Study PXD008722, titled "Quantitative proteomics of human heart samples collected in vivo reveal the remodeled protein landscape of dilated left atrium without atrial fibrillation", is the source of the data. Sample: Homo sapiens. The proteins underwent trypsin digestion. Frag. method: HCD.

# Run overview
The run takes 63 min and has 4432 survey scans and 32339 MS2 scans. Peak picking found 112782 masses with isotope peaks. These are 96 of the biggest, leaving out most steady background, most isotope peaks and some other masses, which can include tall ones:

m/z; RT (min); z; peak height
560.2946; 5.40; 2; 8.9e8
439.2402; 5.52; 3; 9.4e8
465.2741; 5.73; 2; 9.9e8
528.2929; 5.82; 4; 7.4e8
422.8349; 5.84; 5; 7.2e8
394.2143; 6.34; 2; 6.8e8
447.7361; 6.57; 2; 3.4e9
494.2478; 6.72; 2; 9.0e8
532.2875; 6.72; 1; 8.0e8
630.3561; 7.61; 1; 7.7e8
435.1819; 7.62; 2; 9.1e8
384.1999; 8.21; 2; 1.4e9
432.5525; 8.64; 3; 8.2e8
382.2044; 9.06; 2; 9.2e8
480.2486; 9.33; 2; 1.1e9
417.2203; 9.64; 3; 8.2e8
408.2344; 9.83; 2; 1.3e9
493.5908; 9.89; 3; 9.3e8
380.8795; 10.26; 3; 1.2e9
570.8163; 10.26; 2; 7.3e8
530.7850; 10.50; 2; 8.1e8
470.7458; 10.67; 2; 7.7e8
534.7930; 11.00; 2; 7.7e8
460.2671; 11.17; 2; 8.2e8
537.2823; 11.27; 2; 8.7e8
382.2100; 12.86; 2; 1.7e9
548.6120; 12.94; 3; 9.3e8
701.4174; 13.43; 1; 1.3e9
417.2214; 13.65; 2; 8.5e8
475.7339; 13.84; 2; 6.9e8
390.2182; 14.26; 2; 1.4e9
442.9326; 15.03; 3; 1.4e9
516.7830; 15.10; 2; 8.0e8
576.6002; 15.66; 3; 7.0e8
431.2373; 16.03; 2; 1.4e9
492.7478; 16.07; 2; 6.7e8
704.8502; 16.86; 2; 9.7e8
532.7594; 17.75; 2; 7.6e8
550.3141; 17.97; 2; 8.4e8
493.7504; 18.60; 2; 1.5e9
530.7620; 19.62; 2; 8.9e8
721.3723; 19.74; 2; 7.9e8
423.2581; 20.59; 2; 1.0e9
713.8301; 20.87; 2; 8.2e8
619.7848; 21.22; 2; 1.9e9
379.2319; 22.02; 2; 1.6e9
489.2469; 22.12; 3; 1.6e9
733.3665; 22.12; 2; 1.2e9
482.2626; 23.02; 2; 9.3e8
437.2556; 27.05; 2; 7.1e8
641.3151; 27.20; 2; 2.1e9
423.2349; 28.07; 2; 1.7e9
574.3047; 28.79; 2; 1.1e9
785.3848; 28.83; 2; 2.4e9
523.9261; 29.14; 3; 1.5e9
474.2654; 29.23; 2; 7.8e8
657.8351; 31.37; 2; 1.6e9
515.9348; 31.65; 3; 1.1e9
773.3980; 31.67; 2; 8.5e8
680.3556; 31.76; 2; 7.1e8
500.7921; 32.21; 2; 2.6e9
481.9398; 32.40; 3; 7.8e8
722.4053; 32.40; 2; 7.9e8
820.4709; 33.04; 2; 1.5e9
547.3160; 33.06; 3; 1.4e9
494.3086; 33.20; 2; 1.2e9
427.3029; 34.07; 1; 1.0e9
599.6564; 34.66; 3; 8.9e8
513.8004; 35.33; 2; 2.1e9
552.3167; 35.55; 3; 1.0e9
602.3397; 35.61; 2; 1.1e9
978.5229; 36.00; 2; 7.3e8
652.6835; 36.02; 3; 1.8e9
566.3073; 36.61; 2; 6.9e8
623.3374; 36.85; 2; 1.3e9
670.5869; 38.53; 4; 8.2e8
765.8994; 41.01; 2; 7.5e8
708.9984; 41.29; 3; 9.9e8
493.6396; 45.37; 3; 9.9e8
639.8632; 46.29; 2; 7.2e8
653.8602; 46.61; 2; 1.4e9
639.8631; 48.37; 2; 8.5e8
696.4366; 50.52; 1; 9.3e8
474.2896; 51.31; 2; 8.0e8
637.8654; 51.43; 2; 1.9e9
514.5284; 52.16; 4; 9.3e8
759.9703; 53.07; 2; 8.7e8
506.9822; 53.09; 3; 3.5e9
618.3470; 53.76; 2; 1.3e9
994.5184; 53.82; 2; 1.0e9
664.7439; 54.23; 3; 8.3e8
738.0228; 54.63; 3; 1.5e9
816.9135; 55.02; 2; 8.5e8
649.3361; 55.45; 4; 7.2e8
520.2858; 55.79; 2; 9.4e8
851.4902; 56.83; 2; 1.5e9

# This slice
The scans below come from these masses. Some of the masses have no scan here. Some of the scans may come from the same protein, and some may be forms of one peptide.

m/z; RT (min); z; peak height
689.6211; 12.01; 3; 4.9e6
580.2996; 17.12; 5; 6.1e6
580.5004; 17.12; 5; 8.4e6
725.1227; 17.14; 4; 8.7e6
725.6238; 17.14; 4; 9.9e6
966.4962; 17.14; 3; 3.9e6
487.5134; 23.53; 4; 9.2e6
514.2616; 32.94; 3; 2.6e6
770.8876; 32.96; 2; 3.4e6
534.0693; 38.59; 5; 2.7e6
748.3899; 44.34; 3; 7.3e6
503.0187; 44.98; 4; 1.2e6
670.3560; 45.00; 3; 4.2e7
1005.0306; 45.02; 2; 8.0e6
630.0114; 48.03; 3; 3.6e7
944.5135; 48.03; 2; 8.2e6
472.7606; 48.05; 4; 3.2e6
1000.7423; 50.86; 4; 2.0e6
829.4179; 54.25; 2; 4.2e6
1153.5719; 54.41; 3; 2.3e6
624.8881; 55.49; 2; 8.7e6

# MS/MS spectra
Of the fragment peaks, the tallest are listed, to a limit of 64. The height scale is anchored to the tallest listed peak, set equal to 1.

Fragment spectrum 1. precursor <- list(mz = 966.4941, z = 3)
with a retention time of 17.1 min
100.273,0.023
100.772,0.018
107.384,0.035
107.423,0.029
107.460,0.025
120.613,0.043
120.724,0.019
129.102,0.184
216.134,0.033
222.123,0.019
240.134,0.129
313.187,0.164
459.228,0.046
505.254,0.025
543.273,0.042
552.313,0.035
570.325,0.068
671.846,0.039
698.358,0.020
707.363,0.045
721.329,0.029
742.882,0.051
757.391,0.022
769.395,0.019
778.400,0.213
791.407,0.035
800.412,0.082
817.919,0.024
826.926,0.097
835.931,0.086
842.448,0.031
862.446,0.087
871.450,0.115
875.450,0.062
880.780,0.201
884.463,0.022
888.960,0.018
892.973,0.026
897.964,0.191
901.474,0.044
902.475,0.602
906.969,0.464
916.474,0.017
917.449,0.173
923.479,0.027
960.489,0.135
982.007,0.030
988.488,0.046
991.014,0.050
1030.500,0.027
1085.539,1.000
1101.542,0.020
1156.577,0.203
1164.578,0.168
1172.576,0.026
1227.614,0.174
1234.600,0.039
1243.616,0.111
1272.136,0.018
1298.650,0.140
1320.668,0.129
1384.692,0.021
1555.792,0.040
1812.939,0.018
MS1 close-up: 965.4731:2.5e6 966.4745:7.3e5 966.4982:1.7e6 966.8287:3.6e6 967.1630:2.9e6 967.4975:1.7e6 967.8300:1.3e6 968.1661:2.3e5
Sequence: EKPSKPTEKTEESKAAAPAPVSEAVC(+57.02)R
How sure: 0.90
From: Calpastatin (CAST, P20810)
Annotation:
505.254 y4
721.329 y6
917.449 y8
459.228 y8^2+
988.488 y9
1085.539 y10
543.273 y10^2+
1156.577 y11
1227.614 y12
1298.650 y13
757.391 y15^2+
1164.578 y22^2+
1272.136 y24^2+
1320.668 y25^2+
880.780 y25^3+
923.479 y26^3+
570.325 b5
1384.692 b12
800.412 b14^2+
835.931 b15^2+
871.450 b16^2+
1812.939 b17
906.969 b17^2+
991.014 b19^2+
240.134 b2-H2O
552.313 b5-H2O
791.407 b14-H2O^2+
826.926 b15-H2O^2+
862.446 b16-H2O^2+
897.964 b17-H2O^2+
982.007 b19-H2O^2+
960.489 precursor-H2O^3+
216.134 SK internal
313.187 KPS internal

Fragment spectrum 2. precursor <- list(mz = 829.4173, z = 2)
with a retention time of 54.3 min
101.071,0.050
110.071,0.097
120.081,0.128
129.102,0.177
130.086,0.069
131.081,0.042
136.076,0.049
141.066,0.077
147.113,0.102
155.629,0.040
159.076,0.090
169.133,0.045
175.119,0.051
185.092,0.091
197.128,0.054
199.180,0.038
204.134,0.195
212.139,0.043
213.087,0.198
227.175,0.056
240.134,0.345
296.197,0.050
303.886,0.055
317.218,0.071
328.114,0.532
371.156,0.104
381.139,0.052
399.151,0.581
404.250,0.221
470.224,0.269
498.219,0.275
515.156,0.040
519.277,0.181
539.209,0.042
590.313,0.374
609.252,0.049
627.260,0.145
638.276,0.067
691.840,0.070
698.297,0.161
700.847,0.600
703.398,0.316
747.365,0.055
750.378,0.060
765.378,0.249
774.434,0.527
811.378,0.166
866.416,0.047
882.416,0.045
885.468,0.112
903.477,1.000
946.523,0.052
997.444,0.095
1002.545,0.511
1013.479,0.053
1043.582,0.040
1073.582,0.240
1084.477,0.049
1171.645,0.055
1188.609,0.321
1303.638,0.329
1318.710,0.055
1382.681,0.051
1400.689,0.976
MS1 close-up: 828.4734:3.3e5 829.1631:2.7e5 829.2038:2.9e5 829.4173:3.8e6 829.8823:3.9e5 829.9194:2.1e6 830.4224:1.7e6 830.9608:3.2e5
Sequence: GTVPDDAVEALADSLGK
How sure: 0.99
From: Calpastatin (CAST, P20810)
Annotation:
147.113 y1
204.134 y2
317.218 y3
404.250 y4
519.277 y5
590.313 y6
703.398 y7
774.434 y8
903.477 y9
1002.545 y10
1073.582 y11
1188.609 y12
1303.638 y13
1400.689 y14
700.847 y14^2+
750.378 y15^2+
159.076 b2
470.224 b5
129.102 y1-H2O
130.086 y1-NH3
885.468 y9-H2O
1382.681 y14-H2O
691.840 y14-H2O^2+
141.066 b2-H2O
240.134 b3-H2O
638.276 b7-H2O
131.081 a2
169.133 VP-CO internal
185.092 PD-CO internal
197.128 VP internal
213.087 PD internal
328.114 PDD internal
399.151 PDDA internal
498.219 PDDAV internal
627.260 PDDAVE internal

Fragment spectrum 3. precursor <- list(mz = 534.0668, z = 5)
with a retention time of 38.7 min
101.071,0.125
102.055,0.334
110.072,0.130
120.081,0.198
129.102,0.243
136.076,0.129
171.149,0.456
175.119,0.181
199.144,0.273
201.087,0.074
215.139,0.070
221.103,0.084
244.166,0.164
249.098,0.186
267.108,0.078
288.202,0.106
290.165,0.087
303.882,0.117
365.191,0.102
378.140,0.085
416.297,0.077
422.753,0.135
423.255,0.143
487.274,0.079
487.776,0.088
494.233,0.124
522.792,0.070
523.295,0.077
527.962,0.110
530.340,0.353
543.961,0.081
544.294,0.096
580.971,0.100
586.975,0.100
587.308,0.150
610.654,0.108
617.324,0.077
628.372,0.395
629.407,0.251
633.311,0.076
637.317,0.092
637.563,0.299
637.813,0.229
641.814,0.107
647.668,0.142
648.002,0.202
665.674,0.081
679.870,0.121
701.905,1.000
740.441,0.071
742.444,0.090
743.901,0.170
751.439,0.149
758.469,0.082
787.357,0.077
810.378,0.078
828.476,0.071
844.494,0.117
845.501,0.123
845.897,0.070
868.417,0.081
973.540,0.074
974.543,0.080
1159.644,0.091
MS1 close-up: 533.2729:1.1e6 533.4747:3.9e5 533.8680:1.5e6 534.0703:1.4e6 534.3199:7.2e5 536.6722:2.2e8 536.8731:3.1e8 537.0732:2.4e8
Sequence: AQ(+0.98)HELEEAEERADIAESQVNKLR
How sure: 0.90
From: Myosin-3 (MYH3, P11055)
Annotation:
175.119 y1
288.202 y2
416.297 y3
530.340 y4
629.407 y5
844.494 y7
422.753 y7^2+
973.540 y8
487.274 y8^2+
522.792 y9^2+
201.087 b2
740.441 y6-NH3
101.071 imm Q
102.055 imm E
110.072 imm H
423.255 y7^2+ isotope
487.776 y8^2+ isotope
523.295 y9^2+ isotope
845.501 y7 isotope
974.543 y8 isotope

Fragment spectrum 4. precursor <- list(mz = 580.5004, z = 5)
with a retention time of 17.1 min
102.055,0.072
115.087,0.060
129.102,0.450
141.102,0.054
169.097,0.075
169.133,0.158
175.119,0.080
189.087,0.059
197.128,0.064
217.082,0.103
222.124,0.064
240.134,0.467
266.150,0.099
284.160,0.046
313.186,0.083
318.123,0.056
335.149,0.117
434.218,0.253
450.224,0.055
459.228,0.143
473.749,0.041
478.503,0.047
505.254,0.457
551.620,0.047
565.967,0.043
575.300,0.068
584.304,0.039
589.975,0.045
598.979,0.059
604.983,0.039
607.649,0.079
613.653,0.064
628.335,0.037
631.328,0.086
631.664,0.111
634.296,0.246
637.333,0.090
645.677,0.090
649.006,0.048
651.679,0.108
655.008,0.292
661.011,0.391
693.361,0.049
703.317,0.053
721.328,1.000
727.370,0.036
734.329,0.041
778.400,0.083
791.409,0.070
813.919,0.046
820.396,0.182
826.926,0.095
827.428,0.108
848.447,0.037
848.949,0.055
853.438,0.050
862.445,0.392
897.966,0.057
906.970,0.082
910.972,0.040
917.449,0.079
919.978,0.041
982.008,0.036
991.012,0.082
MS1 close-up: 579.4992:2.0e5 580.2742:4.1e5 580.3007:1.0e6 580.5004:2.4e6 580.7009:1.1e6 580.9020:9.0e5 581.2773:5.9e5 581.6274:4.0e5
Sequence: EKPSKPTEKTEESKAAAPAPVSEAVC(+57.02)R isolated at M+1
How sure: 0.90
From: Calpastatin (CAST, P20810)
Annotation:
175.119 y1
335.149 y2
434.218 y3
505.254 y4
634.296 y5
721.328 y6
820.396 y7
917.449 y8
459.228 y8^2+
628.335 b11^2+
906.970 b17^2+
604.983 b17^3+
637.333 b18^3+
991.012 b19^2+
661.011 b19^3+
693.361 b20^3+
318.123 y2-NH3
703.317 y6-H2O
450.224 y8-H2O^2+
240.134 b2-H2O
169.097 b3-H2O^2+
791.409 b14-H2O^2+
826.926 b15-H2O^2+
862.445 b16-H2O^2+
897.966 b17-H2O^2+
982.008 b19-H2O^2+
102.055 a1
169.133 PV-CO internal
189.087 ES-CO internal
197.128 PV internal
217.082 ES internal
266.150 PAP internal
284.160 PVS internal
313.186 KPS internal
827.428 b15-H2O^2+ isotope

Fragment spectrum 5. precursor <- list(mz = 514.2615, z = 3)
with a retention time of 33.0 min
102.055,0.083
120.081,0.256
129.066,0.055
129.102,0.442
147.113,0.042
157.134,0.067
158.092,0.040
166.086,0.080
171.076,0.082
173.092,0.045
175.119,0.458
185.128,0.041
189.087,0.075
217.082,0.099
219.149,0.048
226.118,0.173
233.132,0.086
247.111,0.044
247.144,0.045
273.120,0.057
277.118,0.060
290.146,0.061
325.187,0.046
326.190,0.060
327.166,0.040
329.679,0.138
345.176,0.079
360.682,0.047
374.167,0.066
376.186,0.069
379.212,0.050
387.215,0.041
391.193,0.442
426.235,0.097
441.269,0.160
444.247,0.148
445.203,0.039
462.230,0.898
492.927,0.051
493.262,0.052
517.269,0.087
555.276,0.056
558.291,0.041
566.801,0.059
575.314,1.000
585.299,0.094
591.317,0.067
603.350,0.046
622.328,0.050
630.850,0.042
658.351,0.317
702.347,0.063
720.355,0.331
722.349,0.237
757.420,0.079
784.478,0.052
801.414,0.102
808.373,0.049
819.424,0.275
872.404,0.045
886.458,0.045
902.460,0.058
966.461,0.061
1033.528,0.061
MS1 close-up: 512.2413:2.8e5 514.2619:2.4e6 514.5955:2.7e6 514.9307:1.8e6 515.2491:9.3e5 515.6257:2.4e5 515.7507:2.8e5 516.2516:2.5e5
Sequence: TDKVFEVM(+15.99)LATDR
How sure: 0.99
From: Protein-L-isoaspartate(D-aspartate) O-methyltransferase (PCMT1, P22061)
Annotation:
175.119 y1
290.146 y2
391.193 y3
462.230 y4
575.314 y5
722.349 y6
217.082 b2
345.176 b3
173.092 b3^2+
444.247 b4
591.317 b5
720.355 b6
360.682 b6^2+
819.424 b7
966.461 b8
158.092 y1-NH3
273.120 y2-NH3
374.167 y3-NH3
445.203 y4-NH3
558.291 y5-NH3
658.351 y6-CH4SO
757.420 y7-CH4SO
886.458 y8-CH4SO
1033.528 y9-CH4SO
327.166 b3-H2O
426.235 b4-H2O
702.347 b6-H2O
801.414 b7-H2O
902.460 b8-CH4SO
189.087 a2
492.927 precursor-CH4SO^3+
157.134 LA-CO internal
185.128 LA internal
219.149 VF-CO internal
247.111 VM(+15.99) internal
247.144 VF internal
277.118 FE internal
376.186 VFE internal
102.055 imm E
120.081 imm F
493.262 precursor-CH4SO^3+ isotope

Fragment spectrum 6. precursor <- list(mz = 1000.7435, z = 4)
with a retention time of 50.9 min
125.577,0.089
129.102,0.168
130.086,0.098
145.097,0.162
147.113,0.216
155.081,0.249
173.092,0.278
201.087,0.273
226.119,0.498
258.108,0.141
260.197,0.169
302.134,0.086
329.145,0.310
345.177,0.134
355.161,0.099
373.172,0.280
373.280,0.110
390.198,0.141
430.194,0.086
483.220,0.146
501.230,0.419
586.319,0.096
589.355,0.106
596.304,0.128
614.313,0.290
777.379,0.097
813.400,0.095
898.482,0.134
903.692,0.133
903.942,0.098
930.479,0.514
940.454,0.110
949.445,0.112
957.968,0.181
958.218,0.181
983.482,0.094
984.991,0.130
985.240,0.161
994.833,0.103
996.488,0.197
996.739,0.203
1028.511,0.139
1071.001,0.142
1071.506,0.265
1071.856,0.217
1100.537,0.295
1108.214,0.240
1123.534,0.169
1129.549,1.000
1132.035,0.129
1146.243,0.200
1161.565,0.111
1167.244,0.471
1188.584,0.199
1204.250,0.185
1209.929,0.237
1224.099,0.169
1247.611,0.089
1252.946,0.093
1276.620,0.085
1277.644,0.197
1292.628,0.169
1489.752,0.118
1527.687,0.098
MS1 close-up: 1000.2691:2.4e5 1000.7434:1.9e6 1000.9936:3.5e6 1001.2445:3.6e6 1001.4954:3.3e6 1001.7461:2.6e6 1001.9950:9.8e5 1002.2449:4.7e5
Sequence: ATAEQISSQTGN(+0.98)KVHAIQC(+57.02)DVRDPDM(+15.99)VQNTVSELIK
How sure: 0.50
Not ruled out: ATAEQISSQ(+0.98)TGNKVHAIQC(+57.02)DVRDPDM(+15.99)VQNTVSELIK (0.30); ATAEQISSQTGNKVHAIQC(+57.02)DVRDPDM(+15.99)VQNTVSELIK isolated at M+1 (0.05)
From: 2,4-dienoyl-CoA reductase [(3E)-enoyl-CoA-producing], mitochondrial (DECR1, Q16698)
Annotation under the best match:
147.113 y1
260.197 y2
373.280 y3
589.355 y5
1489.752 y13
930.479 y16^2+
1132.035 y19^2+
1188.584 y20^2+
1224.099 y21^2+
1292.628 y22^2+
1100.537 y29^3+
1129.549 y30^3+
1167.244 y31^3+
1209.929 y32^3+
1252.946 y33^3+
1276.620 y34^3+
173.092 b2
373.172 b4
501.230 b5
614.313 b6
777.379 b15^2+
1071.001 b20^2+
129.102 y1-H2O
130.086 y1-NH3
898.482 y16-CH4SO^2+
1123.534 y19-NH3^2+
155.081 b2-H2O
226.119 b3-H2O
355.161 b4-H2O
483.220 b5-H2O
596.304 b6-H2O
145.097 a2
345.177 a4
586.319 a6
996.488 precursor-NH3^4+
201.087 AE internal
258.108 EQ internal
302.134 TAE internal
329.145 AEQ internal
430.194 TAEQ internal
996.739 precursor-NH3^4+ isotope
1071.506 b20^2+ isotope

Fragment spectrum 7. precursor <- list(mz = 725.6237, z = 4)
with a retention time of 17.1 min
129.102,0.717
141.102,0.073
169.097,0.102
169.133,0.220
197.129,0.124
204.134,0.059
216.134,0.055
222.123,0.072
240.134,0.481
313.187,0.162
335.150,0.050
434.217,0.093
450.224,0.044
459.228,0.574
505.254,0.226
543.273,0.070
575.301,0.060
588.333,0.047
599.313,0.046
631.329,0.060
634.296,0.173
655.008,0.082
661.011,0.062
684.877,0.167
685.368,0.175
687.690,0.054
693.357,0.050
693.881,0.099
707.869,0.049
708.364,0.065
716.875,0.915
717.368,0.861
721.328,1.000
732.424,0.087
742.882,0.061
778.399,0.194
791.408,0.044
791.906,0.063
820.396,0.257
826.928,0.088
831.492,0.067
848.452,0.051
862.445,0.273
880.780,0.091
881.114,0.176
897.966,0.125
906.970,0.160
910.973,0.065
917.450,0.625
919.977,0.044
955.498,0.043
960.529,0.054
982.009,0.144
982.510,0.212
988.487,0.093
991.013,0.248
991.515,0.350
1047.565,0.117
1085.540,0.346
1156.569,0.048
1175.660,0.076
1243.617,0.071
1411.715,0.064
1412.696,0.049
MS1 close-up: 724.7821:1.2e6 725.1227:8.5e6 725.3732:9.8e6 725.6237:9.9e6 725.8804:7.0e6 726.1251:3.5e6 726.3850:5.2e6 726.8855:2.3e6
Sequence: EKPSKPTEKTEESKAAAPAPVSEAVC(+57.02)R isolated at M+2
How sure: 0.90
From: Calpastatin (CAST, P20810)
Annotation:
335.150 y2
434.217 y3
505.254 y4
634.296 y5
721.328 y6
820.396 y7
917.450 y8
459.228 y8^2+
988.487 y9
1085.540 y10
543.273 y10^2+
1156.569 y11
880.780 y25^3+
906.970 b17^2+
955.498 b18^2+
991.013 b19^2+
661.011 b19^3+
693.357 b20^3+
450.224 y8-H2O^2+
240.134 b2-H2O
169.097 b3-H2O^2+
791.408 b14-H2O^2+
791.906 b14-NH3^2+
826.928 b15-H2O^2+
862.445 b16-H2O^2+
897.966 b17-H2O^2+
982.009 b19-H2O^2+
982.510 b19-NH3^2+
169.133 PV-CO internal
197.129 PV internal
216.134 SK internal
313.187 KPS internal
881.114 y25^3+ isotope
991.515 b19^2+ isotope

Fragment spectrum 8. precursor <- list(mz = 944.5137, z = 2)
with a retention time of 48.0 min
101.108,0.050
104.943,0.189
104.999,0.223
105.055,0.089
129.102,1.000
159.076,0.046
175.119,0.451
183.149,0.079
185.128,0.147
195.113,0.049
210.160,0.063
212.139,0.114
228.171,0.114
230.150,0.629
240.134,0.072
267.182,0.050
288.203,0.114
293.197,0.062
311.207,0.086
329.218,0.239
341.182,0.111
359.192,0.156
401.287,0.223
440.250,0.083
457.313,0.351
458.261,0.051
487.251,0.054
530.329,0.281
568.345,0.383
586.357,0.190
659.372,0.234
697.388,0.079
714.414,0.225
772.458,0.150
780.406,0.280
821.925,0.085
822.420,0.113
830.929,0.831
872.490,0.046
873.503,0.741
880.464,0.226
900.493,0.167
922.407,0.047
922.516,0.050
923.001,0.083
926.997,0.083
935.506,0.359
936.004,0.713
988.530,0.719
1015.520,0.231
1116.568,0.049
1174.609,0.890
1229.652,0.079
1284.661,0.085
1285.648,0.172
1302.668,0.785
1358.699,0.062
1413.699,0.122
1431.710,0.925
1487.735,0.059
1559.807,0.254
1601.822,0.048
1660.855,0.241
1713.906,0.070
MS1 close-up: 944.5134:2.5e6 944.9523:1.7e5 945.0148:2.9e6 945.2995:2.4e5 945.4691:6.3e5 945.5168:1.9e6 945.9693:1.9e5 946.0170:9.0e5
Sequence: KVTKEQWDTIEELIR
How sure: 0.99
From: 2,4-dienoyl-CoA reductase [(3E)-enoyl-CoA-producing], mitochondrial (DECR1, Q16698)
Annotation:
175.119 y1
288.203 y2
401.287 y3
530.329 y4
659.372 y5
772.458 y6
873.503 y7
988.530 y8
1174.609 y9
1302.668 y10
1431.710 y11
1559.807 y12
780.406 y12^2+
1660.855 y13
830.929 y13^2+
880.464 y14^2+
228.171 b2
329.218 b3
457.313 b4
586.357 b5
714.414 b6
900.493 b7
1015.520 b8
1116.568 b9
1229.652 b10
1358.699 b11
1487.735 b12
1713.906 b14
1284.661 y10-H2O
1285.648 y10-NH3
1413.699 y11-H2O
821.925 y13-H2O^2+
822.420 y13-NH3^2+
210.160 b2-H2O
311.207 b3-H2O
568.345 b5-H2O
697.388 b6-NH3
101.108 a1
935.506 precursor-H2O^2+
936.004 precursor-NH3^2+
212.139 TK-H2O internal
230.150 TK internal
341.182 TKE-H2O internal
359.192 TKE internal
458.261 VTKE internal
487.251 TKEQ internal

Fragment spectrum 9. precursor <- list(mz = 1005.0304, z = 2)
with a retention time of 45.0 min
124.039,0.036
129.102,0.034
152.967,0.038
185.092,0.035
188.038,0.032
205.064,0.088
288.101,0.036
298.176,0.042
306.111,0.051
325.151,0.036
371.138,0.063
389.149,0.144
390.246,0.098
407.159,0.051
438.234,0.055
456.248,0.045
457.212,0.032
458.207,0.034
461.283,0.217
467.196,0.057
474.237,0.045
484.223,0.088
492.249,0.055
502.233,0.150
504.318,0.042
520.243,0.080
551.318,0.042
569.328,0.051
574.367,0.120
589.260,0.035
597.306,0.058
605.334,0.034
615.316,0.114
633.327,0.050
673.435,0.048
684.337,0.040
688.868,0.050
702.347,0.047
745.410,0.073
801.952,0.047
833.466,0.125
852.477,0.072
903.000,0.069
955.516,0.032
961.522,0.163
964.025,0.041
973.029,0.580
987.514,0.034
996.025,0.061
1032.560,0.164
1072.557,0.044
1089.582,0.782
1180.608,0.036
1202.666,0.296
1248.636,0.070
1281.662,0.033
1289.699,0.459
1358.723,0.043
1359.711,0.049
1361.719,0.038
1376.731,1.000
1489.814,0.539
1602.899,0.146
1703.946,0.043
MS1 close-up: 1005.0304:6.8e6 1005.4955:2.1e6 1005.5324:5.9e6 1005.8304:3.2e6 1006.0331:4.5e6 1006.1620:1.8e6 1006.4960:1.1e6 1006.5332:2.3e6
Sequence: GM(+15.99)TTLLSSLGAQC(+57.02)VIASRK
How sure: 0.99
From: 2,4-dienoyl-CoA reductase [(3E)-enoyl-CoA-producing], mitochondrial (DECR1, Q16698)
Annotation:
390.246 y3
461.283 y4
574.367 y5
673.435 y6
833.466 y7
961.522 y8
1032.560 y9
1089.582 y10
1202.666 y11
1289.699 y12
1376.731 y13
688.868 y13^2+
1489.814 y14
745.410 y14^2+
1602.899 y15
801.952 y15^2+
1703.946 y16
852.477 y16^2+
903.000 y17^2+
205.064 b2
306.111 b3
407.159 b4
520.243 b5
633.327 b6
129.102 y1-H2O
1072.557 y10-NH3
1358.723 y13-H2O
1359.711 y13-NH3
288.101 b3-H2O
389.149 b4-H2O
456.248 b5-CH4SO
502.233 b5-H2O
569.328 b6-CH4SO
615.316 b6-H2O
702.347 b7-H2O
492.249 a5
605.334 a6
973.029 precursor-CH4SO^2+
996.025 precursor-H2O^2+

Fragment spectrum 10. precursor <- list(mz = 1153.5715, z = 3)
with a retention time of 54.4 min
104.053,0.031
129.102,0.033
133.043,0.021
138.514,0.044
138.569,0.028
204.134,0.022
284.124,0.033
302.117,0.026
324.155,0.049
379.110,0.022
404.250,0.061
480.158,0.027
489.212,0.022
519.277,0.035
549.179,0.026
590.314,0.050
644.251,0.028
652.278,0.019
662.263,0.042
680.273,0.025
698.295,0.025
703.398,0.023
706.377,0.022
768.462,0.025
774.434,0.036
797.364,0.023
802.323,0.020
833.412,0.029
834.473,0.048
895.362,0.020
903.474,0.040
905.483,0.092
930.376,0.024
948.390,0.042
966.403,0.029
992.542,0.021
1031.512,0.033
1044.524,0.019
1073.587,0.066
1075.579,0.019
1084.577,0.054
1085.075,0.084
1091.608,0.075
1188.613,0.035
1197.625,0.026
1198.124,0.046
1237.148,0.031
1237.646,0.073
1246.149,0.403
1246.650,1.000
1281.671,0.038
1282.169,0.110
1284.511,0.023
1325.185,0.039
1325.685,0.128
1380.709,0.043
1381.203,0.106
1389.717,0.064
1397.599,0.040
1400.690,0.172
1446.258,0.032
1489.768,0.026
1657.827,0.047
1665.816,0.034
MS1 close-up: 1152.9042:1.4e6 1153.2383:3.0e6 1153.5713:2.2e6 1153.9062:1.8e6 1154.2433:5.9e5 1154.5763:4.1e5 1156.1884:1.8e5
Sequence: TSMC(+57.02)SIQSAPPEPATLKGTVPDDAVEALADSLGK isolated at M+2
How sure: 0.99
From: Calpastatin (CAST, P20810)
Annotation:
204.134 y2
404.250 y4
519.277 y5
590.314 y6
703.398 y7
774.434 y8
903.474 y9
1073.587 y11
1188.613 y12
1400.690 y14
1657.827 y17
1084.577 y22^2+
1197.625 y24^2+
1246.149 y25^2+
1281.671 y26^2+
1325.185 y27^2+
480.158 b4
680.273 b6
895.362 b8
966.403 b9
129.102 y1-H2O
1075.579 y22-H2O^2+
1237.148 y25-H2O^2+
1237.646 y25-NH3^2+
1380.709 y28-NH3^2+
302.117 b3-H2O
549.179 b5-H2O
662.263 b6-H2O
948.390 b9-H2O
652.278 a6
324.155 PPE internal
379.110 SMC(+57.02) internal
489.212 C(+57.02)SIQ internal
104.053 imm M
133.043 imm C(cam)
1085.075 y22^2+ isotope
1198.124 y24^2+ isotope
1246.650 y25^2+ isotope
1282.169 y26^2+ isotope
1325.685 y27^2+ isotope
1381.203 y28-NH3^2+ isotope

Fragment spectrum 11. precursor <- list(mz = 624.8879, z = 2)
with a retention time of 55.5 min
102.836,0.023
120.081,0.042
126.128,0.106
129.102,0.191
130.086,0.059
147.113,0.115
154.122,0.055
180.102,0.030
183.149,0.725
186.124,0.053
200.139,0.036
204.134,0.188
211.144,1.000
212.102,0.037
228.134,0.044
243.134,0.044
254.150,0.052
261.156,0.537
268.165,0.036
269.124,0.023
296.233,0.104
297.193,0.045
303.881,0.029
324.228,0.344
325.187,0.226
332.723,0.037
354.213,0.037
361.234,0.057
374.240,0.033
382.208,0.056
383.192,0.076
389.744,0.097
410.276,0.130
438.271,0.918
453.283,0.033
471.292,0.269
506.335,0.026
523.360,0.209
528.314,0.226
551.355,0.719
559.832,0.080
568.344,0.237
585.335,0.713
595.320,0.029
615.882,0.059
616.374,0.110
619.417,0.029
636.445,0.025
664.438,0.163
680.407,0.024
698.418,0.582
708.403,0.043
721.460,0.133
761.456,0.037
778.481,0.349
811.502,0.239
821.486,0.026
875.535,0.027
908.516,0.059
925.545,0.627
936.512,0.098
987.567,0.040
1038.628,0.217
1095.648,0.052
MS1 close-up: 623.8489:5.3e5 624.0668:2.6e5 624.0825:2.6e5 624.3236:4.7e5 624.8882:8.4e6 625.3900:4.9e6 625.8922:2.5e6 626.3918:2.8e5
Sequence: not identified

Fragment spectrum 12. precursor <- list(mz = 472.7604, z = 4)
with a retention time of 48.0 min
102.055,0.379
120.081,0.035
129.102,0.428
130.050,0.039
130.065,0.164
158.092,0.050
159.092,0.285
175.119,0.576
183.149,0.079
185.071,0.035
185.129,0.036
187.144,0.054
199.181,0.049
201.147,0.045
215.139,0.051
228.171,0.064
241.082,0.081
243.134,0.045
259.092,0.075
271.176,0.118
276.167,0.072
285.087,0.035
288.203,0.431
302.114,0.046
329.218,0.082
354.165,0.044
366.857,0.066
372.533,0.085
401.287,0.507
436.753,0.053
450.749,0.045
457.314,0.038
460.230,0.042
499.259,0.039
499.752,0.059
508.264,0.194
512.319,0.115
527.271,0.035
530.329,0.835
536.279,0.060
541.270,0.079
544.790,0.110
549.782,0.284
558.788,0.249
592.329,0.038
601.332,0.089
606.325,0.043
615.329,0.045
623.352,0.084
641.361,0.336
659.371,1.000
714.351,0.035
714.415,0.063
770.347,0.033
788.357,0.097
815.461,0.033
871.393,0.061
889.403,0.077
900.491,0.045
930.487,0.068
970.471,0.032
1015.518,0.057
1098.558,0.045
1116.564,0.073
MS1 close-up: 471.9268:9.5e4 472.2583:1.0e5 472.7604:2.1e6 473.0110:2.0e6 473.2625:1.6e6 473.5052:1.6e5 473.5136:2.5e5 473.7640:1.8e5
The same neutral mass as scan 8, in a different charge state and at about the same time. Shared peaks include scan 8's b7, b8, b9, y1, y2, y3, y4 and y5.
Sequence: KVTKEQWDTIEELIR
How sure: 0.99
From: 2,4-dienoyl-CoA reductase [(3E)-enoyl-CoA-producing], mitochondrial (DECR1, Q16698)
Annotation:
175.119 y1
288.203 y2
401.287 y3
201.147 y3^2+
530.329 y4
659.371 y5
228.171 b2
329.218 b3
457.314 b4
714.415 b6
900.491 b7
450.749 b7^2+
1015.518 b8
508.264 b8^2+
1116.564 b9
558.788 b9^2+
615.329 b10^2+
158.092 y1-NH3
271.176 y2-NH3
512.319 y4-H2O
641.361 y5-H2O
499.259 b8-H2O^2+
499.752 b8-NH3^2+
1098.558 b9-H2O
549.782 b9-H2O^2+
606.325 b10-H2O^2+
187.144 TI-CO internal
215.139 TI internal
241.082 EE-H2O internal
243.134 IE internal
259.092 EE internal
302.114 WD internal
102.055 imm E
159.092 imm W

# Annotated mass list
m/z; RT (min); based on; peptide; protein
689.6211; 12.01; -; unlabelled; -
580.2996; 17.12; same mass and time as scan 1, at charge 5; EKPSKPTEKTEESKAAAPAPVSEAVC(+57.02)R; CAST
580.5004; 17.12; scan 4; EKPSKPTEKTEESKAAAPAPVSEAVC(+57.02)R isolated at M+1; CAST
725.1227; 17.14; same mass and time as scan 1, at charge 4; EKPSKPTEKTEESKAAAPAPVSEAVC(+57.02)R; CAST
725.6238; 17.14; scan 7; EKPSKPTEKTEESKAAAPAPVSEAVC(+57.02)R isolated at M+2; CAST
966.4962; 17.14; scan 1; EKPSKPTEKTEESKAAAPAPVSEAVC(+57.02)R; CAST
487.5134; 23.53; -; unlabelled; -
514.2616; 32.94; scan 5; TDKVFEVM(+15.99)LATDR; PCMT1
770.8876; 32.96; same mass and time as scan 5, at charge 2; TDKVFEVM(+15.99)LATDR; PCMT1
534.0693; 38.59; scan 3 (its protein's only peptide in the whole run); AQ(+0.98)HELEEAEERADIAESQVNKLR; MYH3 (rests on one peptide)
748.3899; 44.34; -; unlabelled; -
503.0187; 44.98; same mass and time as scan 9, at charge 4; GM(+15.99)TTLLSSLGAQC(+57.02)VIASRK; DECR1
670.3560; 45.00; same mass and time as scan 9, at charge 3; GM(+15.99)TTLLSSLGAQC(+57.02)VIASRK; DECR1
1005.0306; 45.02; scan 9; GM(+15.99)TTLLSSLGAQC(+57.02)VIASRK; DECR1
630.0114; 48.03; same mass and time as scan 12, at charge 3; KVTKEQWDTIEELIR; DECR1
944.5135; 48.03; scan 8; KVTKEQWDTIEELIR; DECR1
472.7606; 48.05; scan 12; KVTKEQWDTIEELIR; DECR1
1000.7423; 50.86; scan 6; ATAEQISSQTGN(+0.98)KVHAIQC(+57.02)DVRDPDM(+15.99)VQNTVSELIK (modification uncertain); DECR1
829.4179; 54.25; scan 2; GTVPDDAVEALADSLGK; CAST
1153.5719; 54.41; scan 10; TSMC(+57.02)SIQSAPPEPATLKGTVPDDAVEALADSLGK isolated at M+2; CAST
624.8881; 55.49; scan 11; unlabelled; -

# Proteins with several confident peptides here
- Scans 1, 2, 4, 7 and 10: 3 peptides of Calpastatin (CAST, P20810). These scans cover residues 383-443 of its 708 residues.
- Scans 6, 8, 9 and 12: 3 peptides of 2,4-dienoyl-CoA reductase [(3E)-enoyl-CoA-producing], mitochondrial (DECR1, Q16698). These scans cover residues 74-92, 98-133 and 316-330 of its 335 residues.